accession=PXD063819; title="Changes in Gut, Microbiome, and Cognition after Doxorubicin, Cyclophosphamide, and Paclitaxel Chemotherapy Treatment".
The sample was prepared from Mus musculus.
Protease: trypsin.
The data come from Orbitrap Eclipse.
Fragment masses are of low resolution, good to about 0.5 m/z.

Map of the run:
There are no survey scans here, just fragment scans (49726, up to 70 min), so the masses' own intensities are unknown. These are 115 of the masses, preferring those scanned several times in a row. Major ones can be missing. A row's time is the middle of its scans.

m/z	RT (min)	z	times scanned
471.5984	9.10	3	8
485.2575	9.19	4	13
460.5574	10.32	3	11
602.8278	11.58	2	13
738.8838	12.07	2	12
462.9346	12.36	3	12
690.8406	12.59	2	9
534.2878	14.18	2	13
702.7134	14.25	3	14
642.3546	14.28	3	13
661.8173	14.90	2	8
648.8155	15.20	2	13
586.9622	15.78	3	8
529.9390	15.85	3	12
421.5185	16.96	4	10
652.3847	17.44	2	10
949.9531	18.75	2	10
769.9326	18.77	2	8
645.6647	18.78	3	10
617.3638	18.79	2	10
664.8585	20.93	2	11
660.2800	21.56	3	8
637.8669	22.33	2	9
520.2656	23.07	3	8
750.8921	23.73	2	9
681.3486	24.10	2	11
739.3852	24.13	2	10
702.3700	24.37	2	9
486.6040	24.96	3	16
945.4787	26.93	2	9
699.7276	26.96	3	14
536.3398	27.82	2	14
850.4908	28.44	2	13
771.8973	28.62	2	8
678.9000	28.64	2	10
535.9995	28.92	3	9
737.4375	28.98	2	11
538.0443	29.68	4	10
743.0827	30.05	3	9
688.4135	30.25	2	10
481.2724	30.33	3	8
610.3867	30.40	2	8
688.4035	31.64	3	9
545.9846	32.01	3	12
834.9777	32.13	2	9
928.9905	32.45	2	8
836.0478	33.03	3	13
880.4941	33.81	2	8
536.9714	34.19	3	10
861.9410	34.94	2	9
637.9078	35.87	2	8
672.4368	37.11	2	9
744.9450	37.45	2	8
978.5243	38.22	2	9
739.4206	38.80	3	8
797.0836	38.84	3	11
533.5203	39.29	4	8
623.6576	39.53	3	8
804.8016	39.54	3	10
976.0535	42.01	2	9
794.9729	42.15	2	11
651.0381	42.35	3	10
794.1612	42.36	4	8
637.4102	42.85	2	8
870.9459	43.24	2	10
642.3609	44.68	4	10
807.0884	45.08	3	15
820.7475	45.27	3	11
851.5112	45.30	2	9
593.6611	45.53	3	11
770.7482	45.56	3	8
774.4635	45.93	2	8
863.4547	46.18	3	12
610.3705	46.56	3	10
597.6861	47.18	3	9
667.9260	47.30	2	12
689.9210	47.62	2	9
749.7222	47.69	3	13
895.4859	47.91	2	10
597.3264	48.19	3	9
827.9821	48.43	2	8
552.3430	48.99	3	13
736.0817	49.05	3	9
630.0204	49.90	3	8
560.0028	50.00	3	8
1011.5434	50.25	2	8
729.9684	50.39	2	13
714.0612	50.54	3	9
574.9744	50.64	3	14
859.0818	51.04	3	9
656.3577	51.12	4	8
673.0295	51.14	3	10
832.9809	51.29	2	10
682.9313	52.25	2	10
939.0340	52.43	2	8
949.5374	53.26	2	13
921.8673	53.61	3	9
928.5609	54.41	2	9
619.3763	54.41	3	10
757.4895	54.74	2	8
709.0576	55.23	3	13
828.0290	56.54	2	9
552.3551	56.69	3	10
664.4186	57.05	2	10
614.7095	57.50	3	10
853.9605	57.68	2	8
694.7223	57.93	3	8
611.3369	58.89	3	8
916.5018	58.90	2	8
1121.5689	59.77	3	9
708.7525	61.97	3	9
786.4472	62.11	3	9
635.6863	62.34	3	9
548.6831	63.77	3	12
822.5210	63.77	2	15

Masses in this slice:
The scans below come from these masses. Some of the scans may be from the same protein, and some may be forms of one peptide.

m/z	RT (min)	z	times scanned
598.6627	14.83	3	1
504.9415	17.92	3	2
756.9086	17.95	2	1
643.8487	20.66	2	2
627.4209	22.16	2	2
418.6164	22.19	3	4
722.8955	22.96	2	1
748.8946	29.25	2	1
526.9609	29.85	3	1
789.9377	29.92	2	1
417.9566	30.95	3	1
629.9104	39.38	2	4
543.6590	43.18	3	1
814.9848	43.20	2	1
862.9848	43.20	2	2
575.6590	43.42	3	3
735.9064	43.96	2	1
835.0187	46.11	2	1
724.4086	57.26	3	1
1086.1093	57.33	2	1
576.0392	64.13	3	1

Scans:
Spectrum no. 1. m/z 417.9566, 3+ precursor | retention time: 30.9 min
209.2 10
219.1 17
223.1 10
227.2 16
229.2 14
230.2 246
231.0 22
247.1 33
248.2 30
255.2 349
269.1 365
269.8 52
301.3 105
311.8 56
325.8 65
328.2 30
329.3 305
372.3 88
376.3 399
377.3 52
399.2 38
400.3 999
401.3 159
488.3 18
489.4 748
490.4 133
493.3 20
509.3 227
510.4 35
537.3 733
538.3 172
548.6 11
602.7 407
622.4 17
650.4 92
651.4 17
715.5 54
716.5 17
Interpretation: (tmt)-VAHLILK(tmt)
Match probability: 0.99
Other possibilities: none
Labelled peaks:
209.2 10 unassigned
219.1 17 unassigned
223.1 10 unassigned
227.2 16 unassigned
229.2 14 unassigned
230.2 246 unassigned
231.0 22 unassigned
247.1 33 unassigned
248.2 30 unassigned
255.2 349 unassigned
269.1 365 b3²⁺
269.8 52 unassigned
301.3 105 a1
311.8 56 unassigned
325.8 65 b4²⁺
328.2 30 unassigned
329.3 305 b1
372.3 88 a2
376.3 399 y1
377.3 52 y1 13C
399.2 38 unassigned
400.3 999 b2
401.3 159 b2 13C
488.3 18 unassigned
489.4 748 y2
490.4 133 y2 13C
493.3 20 unassigned
509.3 227 a3
510.4 35 unassigned
537.3 733 b3
538.3 172 b3 13C
548.6 11 unassigned
602.7 407 unassigned
622.4 17 unassigned
650.4 92 b4
651.4 17 b4 13C
715.5 54 y4
716.5 17 y4 13C

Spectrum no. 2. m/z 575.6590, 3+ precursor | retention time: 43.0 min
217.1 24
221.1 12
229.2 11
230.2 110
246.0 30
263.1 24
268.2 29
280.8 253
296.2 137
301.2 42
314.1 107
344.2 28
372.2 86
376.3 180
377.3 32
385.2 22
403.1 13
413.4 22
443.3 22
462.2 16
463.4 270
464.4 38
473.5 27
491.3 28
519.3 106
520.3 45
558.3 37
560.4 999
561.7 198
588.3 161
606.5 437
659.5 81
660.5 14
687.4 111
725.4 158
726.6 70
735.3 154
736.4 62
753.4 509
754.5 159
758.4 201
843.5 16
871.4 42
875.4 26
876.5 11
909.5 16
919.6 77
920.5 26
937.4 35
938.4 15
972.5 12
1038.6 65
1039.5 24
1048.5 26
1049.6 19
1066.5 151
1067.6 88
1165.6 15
Interpretation: (tmt)-AAFSFPSEVPSK(tmt)
Match probability: 0.99
Other possibilities: none
Labelled peaks:
217.1 24 unassigned
221.1 12 unassigned
229.2 11 unassigned
230.2 110 unassigned
246.0 30 unassigned
263.1 24 unassigned
268.2 29 unassigned
280.8 253 y3²⁺
296.2 137 unassigned
301.2 42 b1
314.1 107 unassigned
344.2 28 unassigned
372.2 86 b2
376.3 180 y1
377.3 32 y1 13C
385.2 22 unassigned
403.1 13 unassigned
413.4 22 unassigned
443.3 22 unassigned
462.2 16 unassigned
463.4 270 y2
464.4 38 y2 13C
473.5 27 unassigned
491.3 28 a3
519.3 106 b3
520.3 45 b3 13C
558.3 37 unassigned
560.4 999 y3 or y8²⁺
561.7 198 unassigned
588.3 161 b4-H2O
606.5 437 b4
659.5 81 y4
660.5 14 y4 13C
687.4 111 unassigned
725.4 158 a5
726.6 70 unassigned
735.3 154 b5-H2O
736.4 62 b5-H2O 13C
753.4 509 b5
754.5 159 b5 13C
758.4 201 unassigned
843.5 16 unassigned
871.4 42 unassigned
875.4 26 y6
876.5 11 y6 13C
909.5 16 unassigned
919.6 77 b7-H2O
920.5 26 b7-H2O 13C
937.4 35 b7
938.4 15 b7 13C
972.5 12 y7
1038.6 65 unassigned
1039.5 24 unassigned
1048.5 26 b8-H2O
1049.6 19 b8-H2O 13C
1066.5 151 b8
1067.6 88 b8 13C
1165.6 15 b9

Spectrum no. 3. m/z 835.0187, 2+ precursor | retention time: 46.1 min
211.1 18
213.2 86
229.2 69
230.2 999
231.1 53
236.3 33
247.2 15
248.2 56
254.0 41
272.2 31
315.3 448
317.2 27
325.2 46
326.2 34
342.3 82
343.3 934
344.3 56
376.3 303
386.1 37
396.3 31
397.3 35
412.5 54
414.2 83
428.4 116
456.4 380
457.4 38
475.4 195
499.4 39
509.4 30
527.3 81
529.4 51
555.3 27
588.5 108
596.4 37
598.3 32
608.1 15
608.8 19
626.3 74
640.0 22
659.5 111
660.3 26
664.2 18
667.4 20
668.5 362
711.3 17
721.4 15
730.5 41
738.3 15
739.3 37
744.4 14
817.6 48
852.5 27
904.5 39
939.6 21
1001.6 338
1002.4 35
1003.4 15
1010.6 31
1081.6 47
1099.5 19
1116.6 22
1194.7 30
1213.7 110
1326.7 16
Interpretation: (tmt)-LLPDPSSAALVK(tmt)
Match probability: 0.99
Other possibilities: none
Labelled peaks:
211.1 18 unassigned
213.2 86 unassigned
229.2 69 unassigned
230.2 999 unassigned
231.1 53 unassigned
236.3 33 unassigned
247.2 15 unassigned
248.2 56 unassigned
254.0 41 unassigned
272.2 31 unassigned
315.3 448 a1
317.2 27 unassigned
325.2 46 unassigned
326.2 34 unassigned
342.3 82 unassigned
343.3 934 b1
344.3 56 unassigned
376.3 303 y1
386.1 37 unassigned
396.3 31 unassigned
397.3 35 unassigned
412.5 54 unassigned
414.2 83 unassigned
428.4 116 a2
456.4 380 b2
457.4 38 unassigned
475.4 195 y2
499.4 39 unassigned
509.4 30 unassigned
527.3 81 unassigned
529.4 51 unassigned
555.3 27 unassigned
588.5 108 y3
596.4 37 unassigned
598.3 32 unassigned
608.1 15 unassigned
608.8 19 unassigned
626.3 74 unassigned
640.0 22 unassigned
659.5 111 y4
660.3 26 unassigned
664.2 18 unassigned
667.4 20 unassigned
668.5 362 b4
711.3 17 unassigned
721.4 15 unassigned
730.5 41 y5
738.3 15 unassigned
739.3 37 unassigned
744.4 14 unassigned
817.6 48 y6
852.5 27 b6
904.5 39 y7
939.6 21 b7
1001.6 338 y8
1002.4 35 y8 13C
1003.4 15 unassigned
1010.6 31 b8
1081.6 47 b9
1099.5 19 unassigned
1116.6 22 y9
1194.7 30 b10
1213.7 110 y10
1326.7 16 unassigned

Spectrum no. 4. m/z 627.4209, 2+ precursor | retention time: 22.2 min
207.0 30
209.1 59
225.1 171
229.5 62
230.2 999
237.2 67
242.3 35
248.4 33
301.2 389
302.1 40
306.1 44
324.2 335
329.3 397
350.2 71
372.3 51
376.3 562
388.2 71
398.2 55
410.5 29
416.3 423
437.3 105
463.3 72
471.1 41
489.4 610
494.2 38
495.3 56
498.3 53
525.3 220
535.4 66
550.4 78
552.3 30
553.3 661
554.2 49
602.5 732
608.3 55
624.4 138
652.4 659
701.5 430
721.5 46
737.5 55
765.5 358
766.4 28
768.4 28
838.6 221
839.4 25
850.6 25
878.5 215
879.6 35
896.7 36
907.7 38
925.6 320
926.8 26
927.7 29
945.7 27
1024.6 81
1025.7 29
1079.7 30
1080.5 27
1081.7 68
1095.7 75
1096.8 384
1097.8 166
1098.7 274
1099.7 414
Interpretation: (tmt)-VSHVIIK(tmt)
Match probability: 0.99
Other possibilities: none
Labelled peaks:
207.0 30 unassigned
209.1 59 unassigned
225.1 171 unassigned
229.5 62 unassigned
230.2 999 unassigned
237.2 67 unassigned
242.3 35 unassigned
248.4 33 unassigned
301.2 389 a1
302.1 40 unassigned
306.1 44 unassigned
324.2 335 unassigned
329.3 397 b1
350.2 71 unassigned
372.3 51 unassigned
376.3 562 y1
388.2 71 a2
398.2 55 b2-H2O
410.5 29 unassigned
416.3 423 b2
437.3 105 unassigned
463.3 72 y6²⁺
471.1 41 unassigned
489.4 610 y2
494.2 38 unassigned
495.3 56 unassigned
498.3 53 unassigned
525.3 220 a3
535.4 66 b3-H2O
550.4 78 unassigned
552.3 30 unassigned
553.3 661 b3
554.2 49 b3 13C
602.5 732 y3
608.3 55 unassigned
624.4 138 a4
652.4 659 b4
701.5 430 y4
721.5 46 unassigned
737.5 55 a5
765.5 358 b5
766.4 28 b5 13C
768.4 28 unassigned
838.6 221 y5
839.4 25 unassigned
850.6 25 a6
878.5 215 b6
879.6 35 b6 13C
896.7 36 unassigned
907.7 38 unassigned
925.6 320 y6
926.8 26 unassigned
927.7 29 unassigned
945.7 27 unassigned
1024.6 81 unassigned
1025.7 29 unassigned
1079.7 30 unassigned
1080.5 27 unassigned
1081.7 68 unassigned
1095.7 75 unassigned
1096.8 384 unassigned
1097.8 166 unassigned
1098.7 274 unassigned
1099.7 414 unassigned

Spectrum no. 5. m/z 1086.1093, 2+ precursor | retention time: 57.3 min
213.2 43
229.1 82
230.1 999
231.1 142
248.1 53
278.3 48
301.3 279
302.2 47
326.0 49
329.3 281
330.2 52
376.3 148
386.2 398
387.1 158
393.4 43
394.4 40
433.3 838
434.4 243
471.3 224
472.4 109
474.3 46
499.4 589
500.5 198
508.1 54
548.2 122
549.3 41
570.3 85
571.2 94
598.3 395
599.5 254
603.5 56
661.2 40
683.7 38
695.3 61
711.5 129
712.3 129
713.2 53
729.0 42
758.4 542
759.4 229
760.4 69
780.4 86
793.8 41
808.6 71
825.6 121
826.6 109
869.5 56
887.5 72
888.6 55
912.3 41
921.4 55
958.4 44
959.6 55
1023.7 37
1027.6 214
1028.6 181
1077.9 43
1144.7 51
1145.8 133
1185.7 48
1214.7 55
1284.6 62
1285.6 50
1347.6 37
Interpretation: (tmt)-VGIVLNSDWAEPLDGK(tmt)
Match probability: 0.99
Other possibilities: none
Labelled peaks:
213.2 43 unassigned
229.1 82 unassigned
230.1 999 unassigned
231.1 142 unassigned
248.1 53 unassigned
278.3 48 unassigned
301.3 279 a1
302.2 47 unassigned
326.0 49 unassigned
329.3 281 b1
330.2 52 unassigned
376.3 148 y1
386.2 398 b2
387.1 158 unassigned
393.4 43 unassigned
394.4 40 unassigned
433.3 838 y2
434.4 243 y2 13C
471.3 224 a3
472.4 109 unassigned
474.3 46 unassigned
499.4 589 b3
500.5 198 b3 13C
508.1 54 unassigned
548.2 122 y3
549.3 41 y3 13C
570.3 85 a4
571.2 94 unassigned
598.3 395 b4
599.5 254 unassigned
603.5 56 unassigned
661.2 40 unassigned
683.7 38 unassigned
695.3 61 unassigned
711.5 129 b5
712.3 129 unassigned
713.2 53 unassigned
729.0 42 unassigned
758.4 542 y5
759.4 229 y5 13C
760.4 69 unassigned
780.4 86 unassigned
793.8 41 unassigned
808.6 71 b6-NH3
825.6 121 b6
826.6 109 unassigned
869.5 56 y6-H2O
887.5 72 y6
888.6 55 unassigned
912.3 41 unassigned
921.4 55 unassigned
958.4 44 y7
959.6 55 unassigned
1023.7 37 unassigned
1027.6 214 b8
1028.6 181 unassigned
1077.9 43 unassigned
1144.7 51 y8
1145.8 133 unassigned
1185.7 48 a9
1214.7 55 unassigned
1284.6 62 b10
1285.6 50 b10 13C
1347.6 37 unassigned

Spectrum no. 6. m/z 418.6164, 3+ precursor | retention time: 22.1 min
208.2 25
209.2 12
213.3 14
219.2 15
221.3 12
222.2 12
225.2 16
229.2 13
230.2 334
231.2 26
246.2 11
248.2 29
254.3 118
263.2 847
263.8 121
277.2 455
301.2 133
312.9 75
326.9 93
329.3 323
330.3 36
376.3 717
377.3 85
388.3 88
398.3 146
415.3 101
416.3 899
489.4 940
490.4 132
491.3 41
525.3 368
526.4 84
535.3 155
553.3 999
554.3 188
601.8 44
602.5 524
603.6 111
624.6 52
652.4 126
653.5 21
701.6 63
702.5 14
The same neutral mass as scan 4, in a different charge state and at about the same time. Shared peaks include scan 4's b1, b2, b3, b4, y1, y2, y3 and y4.
Interpretation: (tmt)-VSHVIIK(tmt)
Match probability: 0.99
Other possibilities: none
Labelled peaks:
208.2 25 unassigned
209.2 12 unassigned
213.3 14 unassigned
219.2 15 unassigned
221.3 12 unassigned
222.2 12 unassigned
225.2 16 unassigned
229.2 13 unassigned
230.2 334 unassigned
231.2 26 unassigned
246.2 11 unassigned
248.2 29 unassigned
254.3 118 unassigned
263.2 847 unassigned
263.8 121 unassigned
277.2 455 b3²⁺
301.2 133 a1
312.9 75 unassigned
326.9 93 b4²⁺
329.3 323 b1
330.3 36 unassigned
376.3 717 y1
377.3 85 y1 13C
388.3 88 a2
398.3 146 b2-H2O
415.3 101 unassigned
416.3 899 b2
489.4 940 y2
490.4 132 y2 13C
491.3 41 unassigned
525.3 368 a3
526.4 84 unassigned
535.3 155 b3-H2O
553.3 999 b3
554.3 188 b3 13C
601.8 44 unassigned
602.5 524 y3
603.6 111 y3 13C
624.6 52 unassigned
652.4 126 b4
653.5 21 b4 13C
701.6 63 y4
702.5 14 y4 13C

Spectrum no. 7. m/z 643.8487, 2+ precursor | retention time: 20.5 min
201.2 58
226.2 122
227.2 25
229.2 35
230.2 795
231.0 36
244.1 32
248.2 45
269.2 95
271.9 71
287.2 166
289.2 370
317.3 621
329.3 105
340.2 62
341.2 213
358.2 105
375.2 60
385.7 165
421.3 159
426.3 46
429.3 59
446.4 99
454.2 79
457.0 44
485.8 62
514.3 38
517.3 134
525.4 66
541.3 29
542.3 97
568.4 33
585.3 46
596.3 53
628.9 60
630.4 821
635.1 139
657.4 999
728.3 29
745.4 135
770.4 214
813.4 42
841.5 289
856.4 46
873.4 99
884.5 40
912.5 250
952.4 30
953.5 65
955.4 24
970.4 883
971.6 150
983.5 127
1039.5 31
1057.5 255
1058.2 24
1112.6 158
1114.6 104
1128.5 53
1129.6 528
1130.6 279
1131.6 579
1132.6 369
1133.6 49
Interpretation: (tmt)-SPQDLAAAER
Match probability: 0.99
Other possibilities: none
Labelled peaks:
201.2 58 unassigned
226.2 122 unassigned
227.2 25 unassigned
229.2 35 unassigned
230.2 795 unassigned
231.0 36 unassigned
244.1 32 unassigned
248.2 45 unassigned
269.2 95 unassigned
271.9 71 unassigned
287.2 166 y2-NH3
289.2 370 a1
317.3 621 b1
329.3 105 unassigned
340.2 62 unassigned
341.2 213 unassigned
358.2 105 y3-NH3
375.2 60 y3
385.7 165 unassigned
421.3 159 unassigned
426.3 46 unassigned
429.3 59 y4-NH3
446.4 99 y4
454.2 79 unassigned
457.0 44 unassigned
485.8 62 y9²⁺
514.3 38 a3
517.3 134 y5
525.4 66 b3-NH3
541.3 29 unassigned
542.3 97 b3
568.4 33 unassigned
585.3 46 unassigned
596.3 53 unassigned
628.9 60 unassigned
630.4 821 y6
635.1 139 prec-H2O²⁺
657.4 999 b4
728.3 29 unassigned
745.4 135 y7
770.4 214 b5
813.4 42 unassigned
841.5 289 b6
856.4 46 y8-NH3
873.4 99 y8
884.5 40 unassigned
912.5 250 b7
952.4 30 y9-H2O
953.5 65 y9-NH3
955.4 24 unassigned
970.4 883 y9
971.6 150 y9 13C
983.5 127 b8
1039.5 31 unassigned
1057.5 255 unassigned
1058.2 24 unassigned
1112.6 158 b9
1114.6 104 unassigned
1128.5 53 unassigned
1129.6 528 unassigned
1130.6 279 unassigned
1131.6 579 unassigned
1132.6 369 unassigned
1133.6 49 unassigned

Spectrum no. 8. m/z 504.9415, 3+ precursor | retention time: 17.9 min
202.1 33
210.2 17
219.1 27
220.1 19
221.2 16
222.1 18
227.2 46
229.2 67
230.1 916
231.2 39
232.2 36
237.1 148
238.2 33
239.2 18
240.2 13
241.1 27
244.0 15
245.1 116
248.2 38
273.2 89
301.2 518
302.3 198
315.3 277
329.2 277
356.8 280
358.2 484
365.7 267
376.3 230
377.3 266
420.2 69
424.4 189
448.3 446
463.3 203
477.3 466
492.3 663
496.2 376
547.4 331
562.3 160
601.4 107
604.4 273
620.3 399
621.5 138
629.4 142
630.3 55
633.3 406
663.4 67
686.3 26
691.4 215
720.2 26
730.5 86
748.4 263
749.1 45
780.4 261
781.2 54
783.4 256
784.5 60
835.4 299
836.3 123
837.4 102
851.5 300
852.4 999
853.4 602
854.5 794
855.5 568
Interpretation: (tmt)-VYHTYDEK(tmt)
Match probability: 0.99
Other possibilities: none
Labelled peaks:
202.1 33 unassigned
210.2 17 unassigned
219.1 27 unassigned
220.1 19 unassigned
221.2 16 unassigned
222.1 18 unassigned
227.2 46 unassigned
229.2 67 unassigned
230.1 916 unassigned
231.2 39 unassigned
232.2 36 unassigned
237.1 148 unassigned
238.2 33 unassigned
239.2 18 unassigned
240.2 13 unassigned
241.1 27 unassigned
244.0 15 unassigned
245.1 116 unassigned
248.2 38 unassigned
273.2 89 unassigned
301.2 518 a1
302.3 198 unassigned
315.3 277 b3²⁺
329.2 277 b1
356.8 280 b4-H2O²⁺
358.2 484 y1-H2O
365.7 267 b4²⁺
376.3 230 y1
377.3 266 unassigned
420.2 69 unassigned
424.4 189 unassigned
448.3 446 unassigned
463.3 203 unassigned
477.3 466 unassigned
492.3 663 b2
496.2 376 unassigned
547.4 331 unassigned
562.3 160 unassigned
601.4 107 a3
604.4 273 unassigned
620.3 399 y3
621.5 138 y3 13C
629.4 142 b3
630.3 55 b3 13C
633.3 406 unassigned
663.4 67 unassigned
686.3 26 unassigned
691.4 215 unassigned
720.2 26 unassigned
730.5 86 b4
748.4 263 unassigned
749.1 45 unassigned
780.4 261 unassigned
781.2 54 unassigned
783.4 256 y4
784.5 60 y4 13C
835.4 299 unassigned
836.3 123 unassigned
837.4 102 unassigned
851.5 300 unassigned
852.4 999 unassigned
853.4 602 unassigned
854.5 794 unassigned
855.5 568 unassigned

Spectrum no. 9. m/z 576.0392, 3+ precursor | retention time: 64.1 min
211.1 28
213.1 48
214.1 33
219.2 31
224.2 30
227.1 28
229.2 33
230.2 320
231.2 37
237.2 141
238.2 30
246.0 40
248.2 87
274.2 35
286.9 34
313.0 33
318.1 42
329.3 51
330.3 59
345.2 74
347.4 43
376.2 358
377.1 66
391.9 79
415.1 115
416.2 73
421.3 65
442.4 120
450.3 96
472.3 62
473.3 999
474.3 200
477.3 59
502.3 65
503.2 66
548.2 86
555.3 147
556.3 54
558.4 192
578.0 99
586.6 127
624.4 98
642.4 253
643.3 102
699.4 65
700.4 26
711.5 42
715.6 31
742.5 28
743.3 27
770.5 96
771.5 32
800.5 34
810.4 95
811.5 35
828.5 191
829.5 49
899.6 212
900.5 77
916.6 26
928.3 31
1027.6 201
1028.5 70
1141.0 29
Interpretation: (tmt)-VLLSWAQLLPK(tmt)
Match probability: 0.99
Other possibilities: none
Labelled peaks:
211.1 28 unassigned
213.1 48 unassigned
214.1 33 unassigned
219.2 31 unassigned
224.2 30 unassigned
227.1 28 unassigned
229.2 33 unassigned
230.2 320 unassigned
231.2 37 unassigned
237.2 141 y2²⁺
238.2 30 unassigned
246.0 40 unassigned
248.2 87 unassigned
274.2 35 unassigned
286.9 34 unassigned
313.0 33 unassigned
318.1 42 unassigned
329.3 51 b1
330.3 59 unassigned
345.2 74 unassigned
347.4 43 unassigned
376.2 358 y1
377.1 66 y1 13C
391.9 79 unassigned
415.1 115 b5²⁺
416.2 73 unassigned
421.3 65 unassigned
442.4 120 b2
450.3 96 unassigned
472.3 62 unassigned
473.3 999 y2
474.3 200 y2 13C
477.3 59 unassigned
502.3 65 unassigned
503.2 66 unassigned
548.2 86 unassigned
555.3 147 b3
556.3 54 b3 13C
558.4 192 unassigned
578.0 99 unassigned
586.6 127 y8²⁺
624.4 98 b4-H2O
642.4 253 b4
643.3 102 b4 13C
699.4 65 unassigned
700.4 26 unassigned
711.5 42 unassigned
715.6 31 unassigned
742.5 28 unassigned
743.3 27 unassigned
770.5 96 unassigned
771.5 32 unassigned
800.5 34 unassigned
810.4 95 b5-H2O or y5-NH3
811.5 35 unassigned
828.5 191 b5
829.5 49 b5 13C
899.6 212 b6
900.5 77 b6 13C
916.6 26 unassigned
928.3 31 unassigned
1027.6 201 b7
1028.5 70 b7 13C
1141.0 29 unassigned

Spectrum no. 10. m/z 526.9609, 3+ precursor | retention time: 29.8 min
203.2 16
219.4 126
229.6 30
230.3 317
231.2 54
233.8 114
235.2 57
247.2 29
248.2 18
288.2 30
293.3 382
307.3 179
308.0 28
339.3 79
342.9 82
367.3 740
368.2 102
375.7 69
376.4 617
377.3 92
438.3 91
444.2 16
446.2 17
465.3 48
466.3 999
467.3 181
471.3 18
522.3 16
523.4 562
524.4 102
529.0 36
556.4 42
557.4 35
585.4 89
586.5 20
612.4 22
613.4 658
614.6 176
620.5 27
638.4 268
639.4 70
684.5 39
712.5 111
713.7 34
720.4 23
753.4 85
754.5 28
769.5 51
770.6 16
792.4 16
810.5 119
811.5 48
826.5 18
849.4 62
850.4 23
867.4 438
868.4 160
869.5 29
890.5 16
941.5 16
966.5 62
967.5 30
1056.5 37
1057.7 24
Interpretation: (tmt)-HVFVGGDDFK(tmt)
Match probability: 0.99
Other possibilities: none
Labelled peaks:
203.2 16 unassigned
219.4 126 unassigned
229.6 30 unassigned
230.3 317 unassigned
231.2 54 unassigned
233.8 114 b2²⁺
235.2 57 unassigned
247.2 29 unassigned
248.2 18 unassigned
288.2 30 unassigned
293.3 382 unassigned
307.3 179 b3²⁺
308.0 28 unassigned
339.3 79 a1
342.9 82 unassigned
367.3 740 b1
368.2 102 b1 13C
375.7 69 unassigned
376.4 617 y1
377.3 92 y1 13C
438.3 91 a2
444.2 16 unassigned
446.2 17 unassigned
465.3 48 unassigned
466.3 999 b2
467.3 181 b2 13C
471.3 18 unassigned
522.3 16 unassigned
523.4 562 y2
524.4 102 y2 13C
529.0 36 b8²⁺
556.4 42 unassigned
557.4 35 unassigned
585.4 89 a3
586.5 20 unassigned
612.4 22 unassigned
613.4 658 b3
614.6 176 b3 13C
620.5 27 y3-H2O
638.4 268 y3
639.4 70 y3 13C
684.5 39 a4
712.5 111 b4
713.7 34 b4 13C
720.4 23 unassigned
753.4 85 y4
754.5 28 y4 13C
769.5 51 b5
770.6 16 b5 13C
792.4 16 unassigned
810.5 119 y5
811.5 48 y5 13C
826.5 18 b6
849.4 62 y6-H2O
850.4 23 unassigned
867.4 438 y6
868.4 160 y6 13C
869.5 29 unassigned
890.5 16 unassigned
941.5 16 b7
966.5 62 y7
967.5 30 y7 13C
1056.5 37 b8
1057.7 24 b8 13C

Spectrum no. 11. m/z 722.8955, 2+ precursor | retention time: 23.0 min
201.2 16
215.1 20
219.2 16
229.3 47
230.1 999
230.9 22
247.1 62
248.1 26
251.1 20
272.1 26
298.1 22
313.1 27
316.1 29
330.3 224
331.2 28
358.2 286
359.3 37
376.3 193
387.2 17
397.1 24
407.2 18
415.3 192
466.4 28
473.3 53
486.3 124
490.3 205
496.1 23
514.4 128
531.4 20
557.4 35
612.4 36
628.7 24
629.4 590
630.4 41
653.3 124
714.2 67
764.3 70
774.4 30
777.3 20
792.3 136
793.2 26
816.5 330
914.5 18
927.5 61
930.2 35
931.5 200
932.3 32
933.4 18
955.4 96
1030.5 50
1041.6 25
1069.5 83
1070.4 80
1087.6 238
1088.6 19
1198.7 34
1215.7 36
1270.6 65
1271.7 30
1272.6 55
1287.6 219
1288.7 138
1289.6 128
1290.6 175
Interpretation: (tmt)-QGVDYYNK(tmt)
Match probability: 0.99
Other possibilities: none
Labelled peaks:
201.2 16 unassigned
215.1 20 unassigned
219.2 16 unassigned
229.3 47 unassigned
230.1 999 unassigned
230.9 22 unassigned
247.1 62 unassigned
248.1 26 unassigned
251.1 20 unassigned
272.1 26 unassigned
298.1 22 unassigned
313.1 27 unassigned
316.1 29 unassigned
330.3 224 a1
331.2 28 unassigned
358.2 286 b1
359.3 37 unassigned
376.3 193 y1
387.2 17 a2
397.1 24 unassigned
407.2 18 unassigned
415.3 192 b2
466.4 28 y5²⁺
473.3 53 y2-NH3
486.3 124 a3
490.3 205 y2
496.1 23 unassigned
514.4 128 b3
531.4 20 unassigned
557.4 35 unassigned
612.4 36 b4-NH3
628.7 24 unassigned
629.4 590 b4
630.4 41 b4 13C
653.3 124 y3
714.2 67 unassigned
764.3 70 unassigned
774.4 30 b5-H2O
777.3 20 unassigned
792.3 136 b5
793.2 26 b5 13C
816.5 330 y4
914.5 18 y5-NH3
927.5 61 a6
930.2 35 unassigned
931.5 200 y5
932.3 32 y5 13C
933.4 18 unassigned
955.4 96 b6
1030.5 50 y6
1041.6 25 a7
1069.5 83 b7
1070.4 80 unassigned
1087.6 238 y7
1088.6 19 y7 13C
1198.7 34 unassigned
1215.7 36 unassigned
1270.6 65 unassigned
1271.7 30 unassigned
1272.6 55 unassigned
1287.6 219 unassigned
1288.7 138 unassigned
1289.6 128 unassigned
1290.6 175 unassigned

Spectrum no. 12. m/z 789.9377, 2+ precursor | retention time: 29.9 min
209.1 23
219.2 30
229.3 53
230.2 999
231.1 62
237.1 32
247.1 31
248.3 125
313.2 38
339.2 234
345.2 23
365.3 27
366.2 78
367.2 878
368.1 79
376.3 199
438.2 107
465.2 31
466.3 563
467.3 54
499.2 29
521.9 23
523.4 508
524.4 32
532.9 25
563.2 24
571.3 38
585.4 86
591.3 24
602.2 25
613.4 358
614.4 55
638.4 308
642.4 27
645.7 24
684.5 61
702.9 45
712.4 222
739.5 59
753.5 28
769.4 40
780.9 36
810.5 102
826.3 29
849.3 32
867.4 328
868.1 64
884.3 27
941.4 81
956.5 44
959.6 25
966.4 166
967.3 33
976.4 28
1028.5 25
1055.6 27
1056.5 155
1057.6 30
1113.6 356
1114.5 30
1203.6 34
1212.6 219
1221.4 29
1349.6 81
The same neutral mass as scan 10, in a different charge state and at about the same time. Shared peaks include that scan's b8, y1, y2, y3, y4, y5, y6 and y7.
Interpretation: (tmt)-HVFVGGDDFK(tmt)
Match probability: 0.99
Other possibilities: none
Labelled peaks:
209.1 23 unassigned
219.2 30 unassigned
229.3 53 unassigned
230.2 999 unassigned
231.1 62 unassigned
237.1 32 unassigned
247.1 31 unassigned
248.3 125 unassigned
313.2 38 unassigned
339.2 234 a1
345.2 23 unassigned
365.3 27 unassigned
366.2 78 unassigned
367.2 878 b1
368.1 79 b1 13C
376.3 199 y1
438.2 107 a2
465.2 31 unassigned
466.3 563 b2
467.3 54 b2 13C
499.2 29 unassigned
521.9 23 unassigned
523.4 508 y2
524.4 32 y2 13C
532.9 25 unassigned
563.2 24 unassigned
571.3 38 unassigned
585.4 86 a3
591.3 24 unassigned
602.2 25 unassigned
613.4 358 b3
614.4 55 b3 13C
638.4 308 y3
642.4 27 unassigned
645.7 24 unassigned
684.5 61 a4
702.9 45 unassigned
712.4 222 b4
739.5 59 unassigned
753.5 28 y4
769.4 40 b5
780.9 36 unassigned
810.5 102 y5
826.3 29 unassigned
849.3 32 y6-H2O
867.4 328 y6
868.1 64 unassigned
884.3 27 unassigned
941.4 81 b7
956.5 44 unassigned
959.6 25 unassigned
966.4 166 y7
967.3 33 y7 13C
976.4 28 unassigned
1028.5 25 a8
1055.6 27 unassigned
1056.5 155 b8
1057.6 30 b8 13C
1113.6 356 y8
1114.5 30 y8 13C
1203.6 34 b9
1212.6 219 y9
1221.4 29 unassigned
1349.6 81 unassigned

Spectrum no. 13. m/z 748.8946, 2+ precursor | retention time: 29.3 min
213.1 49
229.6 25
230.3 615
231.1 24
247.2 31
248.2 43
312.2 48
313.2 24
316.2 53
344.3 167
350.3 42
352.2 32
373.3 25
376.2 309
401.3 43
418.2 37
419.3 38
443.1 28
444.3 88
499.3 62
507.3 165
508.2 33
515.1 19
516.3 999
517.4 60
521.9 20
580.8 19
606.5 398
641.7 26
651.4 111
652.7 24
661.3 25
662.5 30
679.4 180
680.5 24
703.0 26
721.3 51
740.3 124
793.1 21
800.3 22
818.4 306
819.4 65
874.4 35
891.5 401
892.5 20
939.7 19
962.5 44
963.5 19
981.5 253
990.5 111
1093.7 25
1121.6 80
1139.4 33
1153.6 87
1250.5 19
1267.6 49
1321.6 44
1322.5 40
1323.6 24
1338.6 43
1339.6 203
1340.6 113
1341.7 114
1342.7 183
Interpretation: (tmt)-NGDYPDVMK(tmt)
Match probability: 0.99
Other possibilities: none
Labelled peaks:
213.1 49 unassigned
229.6 25 unassigned
230.3 615 unassigned
231.1 24 unassigned
247.2 31 unassigned
248.2 43 unassigned
312.2 48 unassigned
313.2 24 unassigned
316.2 53 a1
344.3 167 b1
350.3 42 unassigned
352.2 32 unassigned
373.3 25 a2
376.2 309 y1
401.3 43 b2
418.2 37 unassigned
419.3 38 unassigned
443.1 28 unassigned
444.3 88 unassigned
499.3 62 b3-NH3
507.3 165 y2
508.2 33 y2 13C
515.1 19 unassigned
516.3 999 b3
517.4 60 b3 13C
521.9 20 unassigned
580.8 19 unassigned
606.5 398 y3
641.7 26 unassigned
651.4 111 a4
652.7 24 unassigned
661.3 25 b4-H2O
662.5 30 unassigned
679.4 180 b4
680.5 24 b4 13C
703.0 26 unassigned
721.3 51 y4
740.3 124 unassigned
793.1 21 unassigned
800.3 22 unassigned
818.4 306 y5
819.4 65 y5 13C
874.4 35 b6-NH3
891.5 401 b6
892.5 20 b6 13C
939.7 19 unassigned
962.5 44 a7
963.5 19 unassigned
981.5 253 y6
990.5 111 b7
1093.7 25 unassigned
1121.6 80 b8
1139.4 33 unassigned
1153.6 87 y8
1250.5 19 unassigned
1267.6 49 unassigned
1321.6 44 unassigned
1322.5 40 unassigned
1323.6 24 unassigned
1338.6 43 unassigned
1339.6 203 unassigned
1340.6 113 unassigned
1341.7 114 unassigned
1342.7 183 unassigned

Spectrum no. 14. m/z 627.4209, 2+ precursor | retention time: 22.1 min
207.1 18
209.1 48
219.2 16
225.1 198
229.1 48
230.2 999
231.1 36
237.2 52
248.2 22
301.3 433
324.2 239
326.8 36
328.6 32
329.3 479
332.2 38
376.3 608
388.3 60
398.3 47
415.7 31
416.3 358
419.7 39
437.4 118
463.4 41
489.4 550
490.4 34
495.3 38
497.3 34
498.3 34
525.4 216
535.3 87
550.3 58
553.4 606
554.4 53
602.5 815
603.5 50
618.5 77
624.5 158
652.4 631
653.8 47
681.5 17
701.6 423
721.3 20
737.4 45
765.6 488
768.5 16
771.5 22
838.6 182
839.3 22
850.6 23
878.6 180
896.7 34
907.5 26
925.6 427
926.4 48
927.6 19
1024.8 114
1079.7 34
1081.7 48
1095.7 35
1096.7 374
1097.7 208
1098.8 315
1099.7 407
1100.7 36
The same precursor as scan 4 and at about the same time. Shared peaks include scan 4's b6, y1, y2, y3, y4, y5, y6 and y6²⁺.
Interpretation: (tmt)-VSHVIIK(tmt)
Match probability: 0.99
Other possibilities: none
Labelled peaks:
207.1 18 unassigned
209.1 48 unassigned
219.2 16 unassigned
225.1 198 unassigned
229.1 48 unassigned
230.2 999 unassigned
231.1 36 unassigned
237.2 52 unassigned
248.2 22 unassigned
301.3 433 a1
324.2 239 unassigned
326.8 36 unassigned
328.6 32 unassigned
329.3 479 b1
332.2 38 unassigned
376.3 608 y1
388.3 60 a2
398.3 47 b2-H2O
415.7 31 unassigned
416.3 358 b2
419.7 39 unassigned
437.4 118 unassigned
463.4 41 y6²⁺
489.4 550 y2
490.4 34 y2 13C
495.3 38 unassigned
497.3 34 unassigned
498.3 34 unassigned
525.4 216 a3
535.3 87 b3-H2O
550.3 58 unassigned
553.4 606 b3
554.4 53 b3 13C
602.5 815 y3
603.5 50 y3 13C
618.5 77 prec-H2O²⁺
624.5 158 a4
652.4 631 b4
653.8 47 unassigned
681.5 17 unassigned
701.6 423 y4
721.3 20 unassigned
737.4 45 unassigned
765.6 488 b5
768.5 16 unassigned
771.5 22 unassigned
838.6 182 y5
839.3 22 unassigned
850.6 23 a6
878.6 180 b6
896.7 34 unassigned
907.5 26 y6-H2O
925.6 427 y6
926.4 48 y6 13C
927.6 19 unassigned
1024.8 114 unassigned
1079.7 34 unassigned
1081.7 48 unassigned
1095.7 35 unassigned
1096.7 374 unassigned
1097.7 208 unassigned
1098.8 315 unassigned
1099.7 407 unassigned
1100.7 36 unassigned

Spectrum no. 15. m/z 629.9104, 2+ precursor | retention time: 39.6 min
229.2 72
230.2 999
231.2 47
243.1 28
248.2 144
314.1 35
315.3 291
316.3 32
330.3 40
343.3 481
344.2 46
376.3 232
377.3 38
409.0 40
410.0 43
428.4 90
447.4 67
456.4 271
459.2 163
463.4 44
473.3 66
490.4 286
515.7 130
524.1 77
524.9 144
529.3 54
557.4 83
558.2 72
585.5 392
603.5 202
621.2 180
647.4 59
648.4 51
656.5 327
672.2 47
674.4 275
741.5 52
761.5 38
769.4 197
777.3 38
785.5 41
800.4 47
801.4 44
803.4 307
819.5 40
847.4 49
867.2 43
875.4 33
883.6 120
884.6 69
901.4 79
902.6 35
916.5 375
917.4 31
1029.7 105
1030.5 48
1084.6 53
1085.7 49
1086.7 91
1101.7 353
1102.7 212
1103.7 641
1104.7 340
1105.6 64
Interpretation: (tmt)-LLEAINK(tmt)
Match probability: 0.99
Other possibilities: none
Labelled peaks:
229.2 72 unassigned
230.2 999 unassigned
231.2 47 unassigned
243.1 28 unassigned
248.2 144 unassigned
314.1 35 unassigned
315.3 291 a1
316.3 32 unassigned
330.3 40 unassigned
343.3 481 b1
344.2 46 unassigned
376.3 232 y1
377.3 38 y1 13C
409.0 40 unassigned
410.0 43 unassigned
428.4 90 a2
447.4 67 unassigned
456.4 271 b2
459.2 163 unassigned
463.4 44 unassigned
473.3 66 y2-NH3
490.4 286 y2
515.7 130 unassigned
524.1 77 unassigned
524.9 144 unassigned
529.3 54 unassigned
557.4 83 a3
558.2 72 unassigned
585.5 392 b3
603.5 202 y3
621.2 180 prec-H2O²⁺
647.4 59 unassigned
648.4 51 unassigned
656.5 327 b4
672.2 47 unassigned
674.4 275 y4
741.5 52 a5
761.5 38 unassigned
769.4 197 b5
777.3 38 unassigned
785.5 41 y5-H2O
800.4 47 unassigned
801.4 44 unassigned
803.4 307 y5
819.5 40 unassigned
847.4 49 unassigned
867.2 43 unassigned
875.4 33 unassigned
883.6 120 b6
884.6 69 b6 13C
901.4 79 unassigned
902.6 35 unassigned
916.5 375 y6
917.4 31 y6 13C
1029.7 105 unassigned
1030.5 48 unassigned
1084.6 53 unassigned
1085.7 49 unassigned
1086.7 91 unassigned
1101.7 353 unassigned
1102.7 212 unassigned
1103.7 641 unassigned
1104.7 340 unassigned
1105.6 64 unassigned

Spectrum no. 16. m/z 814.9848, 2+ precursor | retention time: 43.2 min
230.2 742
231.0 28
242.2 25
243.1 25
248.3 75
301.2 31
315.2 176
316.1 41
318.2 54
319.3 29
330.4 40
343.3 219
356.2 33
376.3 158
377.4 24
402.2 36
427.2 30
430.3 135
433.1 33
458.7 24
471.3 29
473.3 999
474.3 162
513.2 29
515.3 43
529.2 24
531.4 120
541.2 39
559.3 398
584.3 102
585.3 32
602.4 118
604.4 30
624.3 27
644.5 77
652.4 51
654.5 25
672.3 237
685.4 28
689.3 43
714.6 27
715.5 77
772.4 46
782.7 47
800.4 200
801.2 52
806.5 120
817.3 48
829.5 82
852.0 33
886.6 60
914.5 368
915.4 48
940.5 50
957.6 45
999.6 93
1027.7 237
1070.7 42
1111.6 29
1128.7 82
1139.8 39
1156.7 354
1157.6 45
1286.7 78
Interpretation: (tmt)-LSELQNLEPK(tmt)
Match probability: 0.99
Other possibilities: none
Labelled peaks:
230.2 742 unassigned
231.0 28 unassigned
242.2 25 unassigned
243.1 25 unassigned
248.3 75 unassigned
301.2 31 unassigned
315.2 176 a1
316.1 41 unassigned
318.2 54 unassigned
319.3 29 unassigned
330.4 40 unassigned
343.3 219 b1
356.2 33 unassigned
376.3 158 y1
377.4 24 y1 13C
402.2 36 a2
427.2 30 unassigned
430.3 135 b2
433.1 33 unassigned
458.7 24 unassigned
471.3 29 unassigned
473.3 999 y2
474.3 162 y2 13C
513.2 29 unassigned
515.3 43 unassigned
529.2 24 unassigned
531.4 120 a3
541.2 39 b3-H2O
559.3 398 b3
584.3 102 y3-H2O
585.3 32 unassigned
602.4 118 y3
604.4 30 unassigned
624.3 27 unassigned
644.5 77 a4
652.4 51 unassigned
654.5 25 b4-H2O
672.3 237 b4
685.4 28 unassigned
689.3 43 unassigned
714.6 27 unassigned
715.5 77 y4
772.4 46 unassigned
782.7 47 unassigned
800.4 200 b5
801.2 52 unassigned
806.5 120 unassigned
817.3 48 unassigned
829.5 82 y5
852.0 33 unassigned
886.6 60 a6
914.5 368 b6
915.4 48 b6 13C
940.5 50 y6-NH3
957.6 45 y6
999.6 93 a7
1027.7 237 b7
1070.7 42 y7
1111.6 29 unassigned
1128.7 82 a8
1139.8 39 unassigned
1156.7 354 b8
1157.6 45 b8 13C
1286.7 78 y9

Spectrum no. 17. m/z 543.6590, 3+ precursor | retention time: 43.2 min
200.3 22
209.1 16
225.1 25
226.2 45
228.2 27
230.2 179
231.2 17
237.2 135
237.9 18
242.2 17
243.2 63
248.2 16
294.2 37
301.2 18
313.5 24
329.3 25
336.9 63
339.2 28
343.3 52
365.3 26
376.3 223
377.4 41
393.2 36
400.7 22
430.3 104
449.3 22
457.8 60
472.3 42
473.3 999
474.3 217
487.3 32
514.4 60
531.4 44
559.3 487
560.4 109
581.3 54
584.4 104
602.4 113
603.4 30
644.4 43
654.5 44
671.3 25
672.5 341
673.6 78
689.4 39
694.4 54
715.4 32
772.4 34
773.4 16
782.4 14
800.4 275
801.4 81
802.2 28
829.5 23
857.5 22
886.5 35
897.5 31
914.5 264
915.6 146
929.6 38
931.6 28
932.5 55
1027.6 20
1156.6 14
Same neutral mass as scan 16, in a different charge state and at about the same time. Recurring here: scan 16's b6, b7, b8, y1, y2, y3, y4 and y5.
Interpretation: (tmt)-LSELQNLEPK(tmt)
Match probability: 0.99
Other possibilities: none
Labelled peaks:
200.3 22 unassigned
209.1 16 unassigned
225.1 25 unassigned
226.2 45 unassigned
228.2 27 unassigned
230.2 179 unassigned
231.2 17 unassigned
237.2 135 y2²⁺
237.9 18 unassigned
242.2 17 unassigned
243.2 63 unassigned
248.2 16 unassigned
294.2 37 unassigned
301.2 18 unassigned
313.5 24 unassigned
329.3 25 unassigned
336.9 63 unassigned
339.2 28 unassigned
343.3 52 b1
365.3 26 unassigned
376.3 223 y1
377.4 41 y1 13C
393.2 36 unassigned
400.7 22 unassigned
430.3 104 b2
449.3 22 unassigned
457.8 60 b6²⁺
472.3 42 unassigned
473.3 999 y2
474.3 217 y2 13C
487.3 32 unassigned
514.4 60 b7²⁺
531.4 44 a3
559.3 487 b3
560.4 109 b3 13C
581.3 54 unassigned
584.4 104 y3-H2O
602.4 113 y3
603.4 30 y3 13C
644.4 43 unassigned
654.5 44 b4-H2O
671.3 25 unassigned
672.5 341 b4
673.6 78 b4 13C
689.4 39 unassigned
694.4 54 unassigned
715.4 32 y4
772.4 34 unassigned
773.4 16 unassigned
782.4 14 unassigned
800.4 275 b5
801.4 81 b5 13C
802.2 28 unassigned
829.5 23 y5
857.5 22 unassigned
886.5 35 unassigned
897.5 31 unassigned
914.5 264 b6
915.6 146 b6 13C
929.6 38 unassigned
931.6 28 unassigned
932.5 55 unassigned
1027.6 20 b7
1156.6 14 b8

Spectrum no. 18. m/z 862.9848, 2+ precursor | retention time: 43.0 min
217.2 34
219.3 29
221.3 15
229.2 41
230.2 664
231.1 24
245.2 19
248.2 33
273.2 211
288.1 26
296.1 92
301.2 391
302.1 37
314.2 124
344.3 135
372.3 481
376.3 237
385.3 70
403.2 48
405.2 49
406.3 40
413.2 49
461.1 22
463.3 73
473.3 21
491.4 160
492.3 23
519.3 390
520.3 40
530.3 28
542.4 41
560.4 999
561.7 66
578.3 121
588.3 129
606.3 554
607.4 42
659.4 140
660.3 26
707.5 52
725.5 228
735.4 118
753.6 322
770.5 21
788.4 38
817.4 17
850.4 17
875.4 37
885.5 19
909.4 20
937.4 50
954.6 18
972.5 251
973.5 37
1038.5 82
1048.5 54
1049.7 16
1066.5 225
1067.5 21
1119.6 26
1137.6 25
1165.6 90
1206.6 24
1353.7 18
The same neutral mass as scan 2, in a different charge state and at about the same time. The peaks in common include scan 2's b7, b8, b9, y1, y2, y4, y6 and y7.
Interpretation: (tmt)-AAFSFPSEVPSK(tmt)
Match probability: 0.99
Other possibilities: none
Labelled peaks:
217.2 34 unassigned
219.3 29 unassigned
221.3 15 unassigned
229.2 41 unassigned
230.2 664 unassigned
231.1 24 unassigned
245.2 19 unassigned
248.2 33 unassigned
273.2 211 a1
288.1 26 unassigned
296.1 92 unassigned
301.2 391 b1
302.1 37 unassigned
314.2 124 unassigned
344.3 135 a2
372.3 481 b2
376.3 237 y1
385.3 70 unassigned
403.2 48 unassigned
405.2 49 unassigned
406.3 40 unassigned
413.2 49 unassigned
461.1 22 unassigned
463.3 73 y2
473.3 21 unassigned
491.4 160 a3
492.3 23 unassigned
519.3 390 b3
520.3 40 b3 13C
530.3 28 unassigned
542.4 41 y3-H2O
560.4 999 y3
561.7 66 unassigned
578.3 121 a4
588.3 129 b4-H2O
606.3 554 b4
607.4 42 b4 13C
659.4 140 y4
660.3 26 y4 13C
707.5 52 unassigned
725.5 228 a5
735.4 118 b5-H2O
753.6 322 unassigned
770.5 21 y5-H2O
788.4 38 y5
817.4 17 unassigned
850.4 17 b6
875.4 37 y6
885.5 19 unassigned
909.4 20 unassigned
937.4 50 b7
954.6 18 y7-H2O
972.5 251 y7
973.5 37 y7 13C
1038.5 82 a8
1048.5 54 b8-H2O
1049.7 16 b8-H2O 13C
1066.5 225 b8
1067.5 21 b8 13C
1119.6 26 y8
1137.6 25 a9
1165.6 90 b9
1206.6 24 y9
1353.7 18 unassigned

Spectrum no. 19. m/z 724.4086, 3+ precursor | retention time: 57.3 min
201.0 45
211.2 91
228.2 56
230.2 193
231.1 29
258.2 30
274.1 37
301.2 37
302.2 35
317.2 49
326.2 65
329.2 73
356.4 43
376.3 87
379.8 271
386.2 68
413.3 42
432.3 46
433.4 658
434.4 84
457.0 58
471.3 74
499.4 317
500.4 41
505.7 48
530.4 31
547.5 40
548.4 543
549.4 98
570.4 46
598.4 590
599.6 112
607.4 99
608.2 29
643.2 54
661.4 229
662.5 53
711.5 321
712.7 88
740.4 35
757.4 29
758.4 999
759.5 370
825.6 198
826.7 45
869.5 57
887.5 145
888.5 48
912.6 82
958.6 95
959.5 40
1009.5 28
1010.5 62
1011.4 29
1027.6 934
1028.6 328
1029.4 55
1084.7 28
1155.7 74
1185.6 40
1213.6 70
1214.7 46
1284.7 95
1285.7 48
Same neutral mass as scan 5, in a different charge state and at about the same time. The peaks in common include that scan's b8, b10, y1, y2, y3, y5, y6 and y7.
Interpretation: (tmt)-VGIVLNSDWAEPLDGK(tmt)
Match probability: 0.99
Other possibilities: none
Labelled peaks:
201.0 45 unassigned
211.2 91 unassigned
228.2 56 unassigned
230.2 193 unassigned
231.1 29 unassigned
258.2 30 unassigned
274.1 37 unassigned
301.2 37 unassigned
302.2 35 unassigned
317.2 49 unassigned
326.2 65 unassigned
329.2 73 b1
356.4 43 unassigned
376.3 87 y1
379.8 271 y5²⁺
386.2 68 b2
413.3 42 unassigned
432.3 46 unassigned
433.4 658 y2
434.4 84 y2 13C
457.0 58 unassigned
471.3 74 a3
499.4 317 b3
500.4 41 b3 13C
505.7 48 unassigned
530.4 31 y3-H2O
547.5 40 unassigned
548.4 543 y3
549.4 98 y3 13C
570.4 46 a4
598.4 590 b4
599.6 112 b4 13C
607.4 99 b9²⁺
608.2 29 unassigned
643.2 54 unassigned
661.4 229 y4
662.5 53 y4 13C
711.5 321 b5
712.7 88 b5 13C
740.4 35 y5-H2O
757.4 29 unassigned
758.4 999 y5
759.5 370 y5 13C
825.6 198 b6
826.7 45 b6 13C
869.5 57 y6-H2O
887.5 145 y6
888.5 48 y6 13C
912.6 82 b7
958.6 95 y7
959.5 40 y7 13C
1009.5 28 unassigned
1010.5 62 unassigned
1011.4 29 unassigned
1027.6 934 b8
1028.6 328 b8 13C
1029.4 55 unassigned
1084.7 28 unassigned
1155.7 74 unassigned
1185.6 40 unassigned
1213.6 70 b9
1214.7 46 b9 13C
1284.7 95 b10
1285.7 48 b10 13C

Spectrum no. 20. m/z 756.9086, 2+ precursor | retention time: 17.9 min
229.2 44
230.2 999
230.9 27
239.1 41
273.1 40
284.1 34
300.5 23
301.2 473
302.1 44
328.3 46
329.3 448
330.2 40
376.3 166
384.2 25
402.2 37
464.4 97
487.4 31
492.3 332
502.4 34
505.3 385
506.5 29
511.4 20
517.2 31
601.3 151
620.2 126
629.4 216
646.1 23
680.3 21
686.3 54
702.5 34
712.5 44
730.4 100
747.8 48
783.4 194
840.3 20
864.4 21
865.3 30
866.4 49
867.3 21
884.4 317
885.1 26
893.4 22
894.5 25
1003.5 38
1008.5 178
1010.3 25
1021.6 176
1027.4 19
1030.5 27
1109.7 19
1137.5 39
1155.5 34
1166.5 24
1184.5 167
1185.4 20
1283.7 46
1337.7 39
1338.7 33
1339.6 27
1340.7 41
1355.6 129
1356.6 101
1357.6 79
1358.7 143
The same neutral mass as scan 8, at another charge and at about the same time. The peaks in common include that scan's b1, b2, b3, b4, y1, y3 and y4.
Interpretation: (tmt)-VYHTYDEK(tmt)
Match probability: 0.99
Other possibilities: none
Labelled peaks:
229.2 44 unassigned
230.2 999 unassigned
230.9 27 unassigned
239.1 41 unassigned
273.1 40 unassigned
284.1 34 unassigned
300.5 23 unassigned
301.2 473 a1
302.1 44 unassigned
328.3 46 unassigned
329.3 448 b1
330.2 40 unassigned
376.3 166 y1
384.2 25 unassigned
402.2 37 unassigned
464.4 97 a2
487.4 31 y2-H2O
492.3 332 b2
502.4 34 unassigned
505.3 385 y2
506.5 29 y2 13C
511.4 20 y6²⁺
517.2 31 unassigned
601.3 151 a3
620.2 126 y3
629.4 216 b3
646.1 23 unassigned
680.3 21 unassigned
686.3 54 unassigned
702.5 34 a4
712.5 44 b4-H2O
730.4 100 b4
747.8 48 unassigned
783.4 194 y4
840.3 20 unassigned
864.4 21 unassigned
865.3 30 unassigned
866.4 49 y5-H2O
867.3 21 unassigned
884.4 317 y5
885.1 26 unassigned
893.4 22 b5
894.5 25 unassigned
1003.5 38 y6-H2O
1008.5 178 b6
1010.3 25 unassigned
1021.6 176 y6
1027.4 19 unassigned
1030.5 27 unassigned
1109.7 19 unassigned
1137.5 39 b7
1155.5 34 unassigned
1166.5 24 y7-H2O
1184.5 167 y7
1185.4 20 y7 13C
1283.7 46 unassigned
1337.7 39 unassigned
1338.7 33 unassigned
1339.6 27 unassigned
1340.7 41 unassigned
1355.6 129 unassigned
1356.6 101 unassigned
1357.6 79 unassigned
1358.7 143 unassigned

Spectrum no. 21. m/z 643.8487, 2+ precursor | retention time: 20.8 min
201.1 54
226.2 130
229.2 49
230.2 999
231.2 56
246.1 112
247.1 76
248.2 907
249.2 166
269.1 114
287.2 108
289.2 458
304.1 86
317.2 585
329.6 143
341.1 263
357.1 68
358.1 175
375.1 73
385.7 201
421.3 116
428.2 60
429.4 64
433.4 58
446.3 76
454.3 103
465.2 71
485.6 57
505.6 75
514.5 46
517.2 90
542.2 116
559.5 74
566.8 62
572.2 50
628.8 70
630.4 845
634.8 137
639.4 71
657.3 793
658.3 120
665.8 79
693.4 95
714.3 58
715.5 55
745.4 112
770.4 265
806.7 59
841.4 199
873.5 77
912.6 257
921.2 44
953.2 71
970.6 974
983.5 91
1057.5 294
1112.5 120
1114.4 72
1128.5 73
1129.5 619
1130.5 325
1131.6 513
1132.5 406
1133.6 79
Same precursor as scan 7 and at about the same time. Recurring here: that scan's b9, y3, y4, y5, y6, y7, y8 and y9.
Interpretation: (tmt)-SPQDLAAAER
Match probability: 0.99
Other possibilities: none
Labelled peaks:
201.1 54 unassigned
226.2 130 unassigned
229.2 49 unassigned
230.2 999 unassigned
231.2 56 unassigned
246.1 112 unassigned
247.1 76 unassigned
248.2 907 unassigned
249.2 166 unassigned
269.1 114 unassigned
287.2 108 y2-NH3
289.2 458 a1
304.1 86 y2
317.2 585 b1
329.6 143 unassigned
341.1 263 unassigned
357.1 68 y3-H2O
358.1 175 y3-NH3
375.1 73 y3
385.7 201 unassigned
421.3 116 unassigned
428.2 60 unassigned
429.4 64 unassigned
433.4 58 unassigned
446.3 76 y4
454.3 103 unassigned
465.2 71 unassigned
485.6 57 unassigned
505.6 75 unassigned
514.5 46 unassigned
517.2 90 y5
542.2 116 b3
559.5 74 unassigned
566.8 62 unassigned
572.2 50 unassigned
628.8 70 unassigned
630.4 845 y6
634.8 137 prec-H2O²⁺
639.4 71 b4-H2O
657.3 793 b4
658.3 120 b4 13C
665.8 79 unassigned
693.4 95 unassigned
714.3 58 unassigned
715.5 55 unassigned
745.4 112 y7
770.4 265 b5
806.7 59 unassigned
841.4 199 b6
873.5 77 y8
912.6 257 b7
921.2 44 unassigned
953.2 71 unassigned
970.6 974 y9
983.5 91 b8
1057.5 294 unassigned
1112.5 120 b9
1114.4 72 unassigned
1128.5 73 unassigned
1129.5 619 unassigned
1130.5 325 unassigned
1131.6 513 unassigned
1132.5 406 unassigned
1133.6 79 unassigned

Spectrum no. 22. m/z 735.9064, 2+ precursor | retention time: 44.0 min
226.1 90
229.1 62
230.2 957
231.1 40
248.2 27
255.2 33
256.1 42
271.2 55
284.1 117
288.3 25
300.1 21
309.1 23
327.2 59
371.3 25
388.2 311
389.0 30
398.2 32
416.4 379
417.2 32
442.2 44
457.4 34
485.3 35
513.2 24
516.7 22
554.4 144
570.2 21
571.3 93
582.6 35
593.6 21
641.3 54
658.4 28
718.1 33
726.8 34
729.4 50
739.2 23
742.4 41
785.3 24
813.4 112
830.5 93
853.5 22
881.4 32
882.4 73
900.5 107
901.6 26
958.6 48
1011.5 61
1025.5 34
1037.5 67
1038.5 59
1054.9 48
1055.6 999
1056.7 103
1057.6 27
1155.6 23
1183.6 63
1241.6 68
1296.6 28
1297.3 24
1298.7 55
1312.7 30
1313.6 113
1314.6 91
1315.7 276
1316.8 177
Interpretation: (tmt)-WPQTASPWIR
Match probability: 0.99
Other possibilities: none
Labelled peaks:
226.1 90 unassigned
229.1 62 unassigned
230.2 957 unassigned
231.1 40 unassigned
248.2 27 unassigned
255.2 33 unassigned
256.1 42 unassigned
271.2 55 y2-NH3
284.1 117 unassigned
288.3 25 y2
300.1 21 unassigned
309.1 23 unassigned
327.2 59 unassigned
371.3 25 unassigned
388.2 311 a1
389.0 30 unassigned
398.2 32 unassigned
416.4 379 b1
417.2 32 b1 13C
442.2 44 unassigned
457.4 34 y3-NH3
485.3 35 a2
513.2 24 unassigned
516.7 22 unassigned
554.4 144 y4-NH3
570.2 21 unassigned
571.3 93 y4
582.6 35 unassigned
593.6 21 unassigned
641.3 54 unassigned
658.4 28 y5
718.1 33 unassigned
726.8 34 unassigned
729.4 50 y6
739.2 23 unassigned
742.4 41 b4
785.3 24 unassigned
813.4 112 b5
830.5 93 y7
853.5 22 unassigned
881.4 32 unassigned
882.4 73 b6-H2O
900.5 107 b6
901.6 26 b6 13C
958.6 48 y8
1011.5 61 unassigned
1025.5 34 unassigned
1037.5 67 y9-H2O
1038.5 59 unassigned
1054.9 48 unassigned
1055.6 999 y9
1056.7 103 y9 13C
1057.6 27 unassigned
1155.6 23 a8
1183.6 63 b8
1241.6 68 unassigned
1296.6 28 b9
1297.3 24 unassigned
1298.7 55 unassigned
1312.7 30 unassigned
1313.6 113 unassigned
1314.6 91 unassigned
1315.7 276 unassigned
1316.8 177 unassigned

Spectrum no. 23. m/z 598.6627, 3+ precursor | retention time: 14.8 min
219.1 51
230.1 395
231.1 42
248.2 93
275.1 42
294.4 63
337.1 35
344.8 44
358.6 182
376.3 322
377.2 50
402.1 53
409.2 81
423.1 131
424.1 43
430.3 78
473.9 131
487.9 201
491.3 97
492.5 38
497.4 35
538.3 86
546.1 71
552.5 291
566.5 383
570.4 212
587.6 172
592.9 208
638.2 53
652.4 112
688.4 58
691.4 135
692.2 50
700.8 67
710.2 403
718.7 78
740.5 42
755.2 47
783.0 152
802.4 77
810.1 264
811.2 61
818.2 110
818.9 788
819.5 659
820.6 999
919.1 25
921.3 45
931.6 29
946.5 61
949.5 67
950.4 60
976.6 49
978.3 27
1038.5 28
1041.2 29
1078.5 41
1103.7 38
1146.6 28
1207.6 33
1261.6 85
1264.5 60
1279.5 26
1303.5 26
Interpretation: (tmt)-K(tmt)EEEEAEDK(tmt)
Match probability: 0.99
Other possibilities: none
Labelled peaks:
219.1 51 unassigned
230.1 395 unassigned
231.1 42 unassigned
248.2 93 unassigned
275.1 42 unassigned
294.4 63 b1²⁺
337.1 35 unassigned
344.8 44 unassigned
358.6 182 b2²⁺
376.3 322 y1
377.2 50 y1 13C
402.1 53 unassigned
409.2 81 unassigned
423.1 131 b3²⁺
424.1 43 unassigned
430.3 78 unassigned
473.9 131 unassigned
487.9 201 b4²⁺
491.3 97 y2
492.5 38 unassigned
497.4 35 unassigned
538.3 86 unassigned
546.1 71 unassigned
552.5 291 b5²⁺
566.5 383 unassigned
570.4 212 unassigned
587.6 172 b1 or b6²⁺
592.9 208 prec-H2O³⁺
638.2 53 unassigned
652.4 112 b7²⁺
688.4 58 unassigned
691.4 135 y4
692.2 50 unassigned
700.8 67 unassigned
710.2 403 b8²⁺
718.7 78 unassigned
740.5 42 unassigned
755.2 47 unassigned
783.0 152 unassigned
802.4 77 unassigned
810.1 264 unassigned
811.2 61 unassigned
818.2 110 unassigned
818.9 788 unassigned
819.5 659 unassigned
820.6 999 y5
919.1 25 unassigned
921.3 45 unassigned
931.6 29 unassigned
946.5 61 unassigned
949.5 67 y6
950.4 60 unassigned
976.6 49 unassigned
978.3 27 unassigned
1038.5 28 unassigned
1041.2 29 unassigned
1078.5 41 y7
1103.7 38 b5
1146.6 28 unassigned
1207.6 33 y8
1261.6 85 unassigned
1264.5 60 unassigned
1279.5 26 unassigned
1303.5 26 unassigned

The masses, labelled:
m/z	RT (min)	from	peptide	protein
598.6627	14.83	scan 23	(tmt)-K(tmt)EEEEAEDK(tmt)	Calr
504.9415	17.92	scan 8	(tmt)-VYHTYDEK(tmt)	Lct
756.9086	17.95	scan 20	(tmt)-VYHTYDEK(tmt)	Lct
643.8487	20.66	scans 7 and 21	(tmt)-SPQDLAAAER	Lct
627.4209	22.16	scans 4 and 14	(tmt)-VSHVIIK(tmt)	Lct
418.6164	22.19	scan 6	(tmt)-VSHVIIK(tmt)	Lct
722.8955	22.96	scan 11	(tmt)-QGVDYYNK(tmt)	Lct
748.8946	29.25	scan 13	(tmt)-NGDYPDVMK(tmt)	Lct
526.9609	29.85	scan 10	(tmt)-HVFVGGDDFK(tmt)	Isyna1
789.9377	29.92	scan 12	(tmt)-HVFVGGDDFK(tmt)	Isyna1
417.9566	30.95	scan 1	(tmt)-VAHLILK(tmt)	Lct
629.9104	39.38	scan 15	(tmt)-LLEAINK(tmt)	Lct
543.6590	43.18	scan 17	(tmt)-LSELQNLEPK(tmt)	Lct
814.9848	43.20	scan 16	(tmt)-LSELQNLEPK(tmt)	Lct
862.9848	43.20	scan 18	(tmt)-AAFSFPSEVPSK(tmt)	Lct
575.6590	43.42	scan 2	(tmt)-AAFSFPSEVPSK(tmt)	Lct
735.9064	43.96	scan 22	(tmt)-WPQTASPWIR	Lct
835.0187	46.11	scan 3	(tmt)-LLPDPSSAALVK(tmt)	Lct
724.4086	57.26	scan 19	(tmt)-VGIVLNSDWAEPLDGK(tmt)	Lct
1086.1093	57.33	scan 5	(tmt)-VGIVLNSDWAEPLDGK(tmt)	Lct
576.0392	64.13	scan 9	(tmt)-VLLSWAQLLPK(tmt)	Lct

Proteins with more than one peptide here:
- Scans 1, 2, 3, 4, 5, 6, 7, 8, 9, 11, 13, 14, 15, 16, 17, 18, 19, 20, 21 and 22: 13 peptides of Lactase/phlorizin hydrolase (Lct, F8VPT3). These scans cover residues 91-101, 231-242, 266-275, 302-308, 572-578, 599-624, 719-728, 871-882, 998-1005, 1096-1102, 1107-1114 and 1164-1172 of its 1931 residues.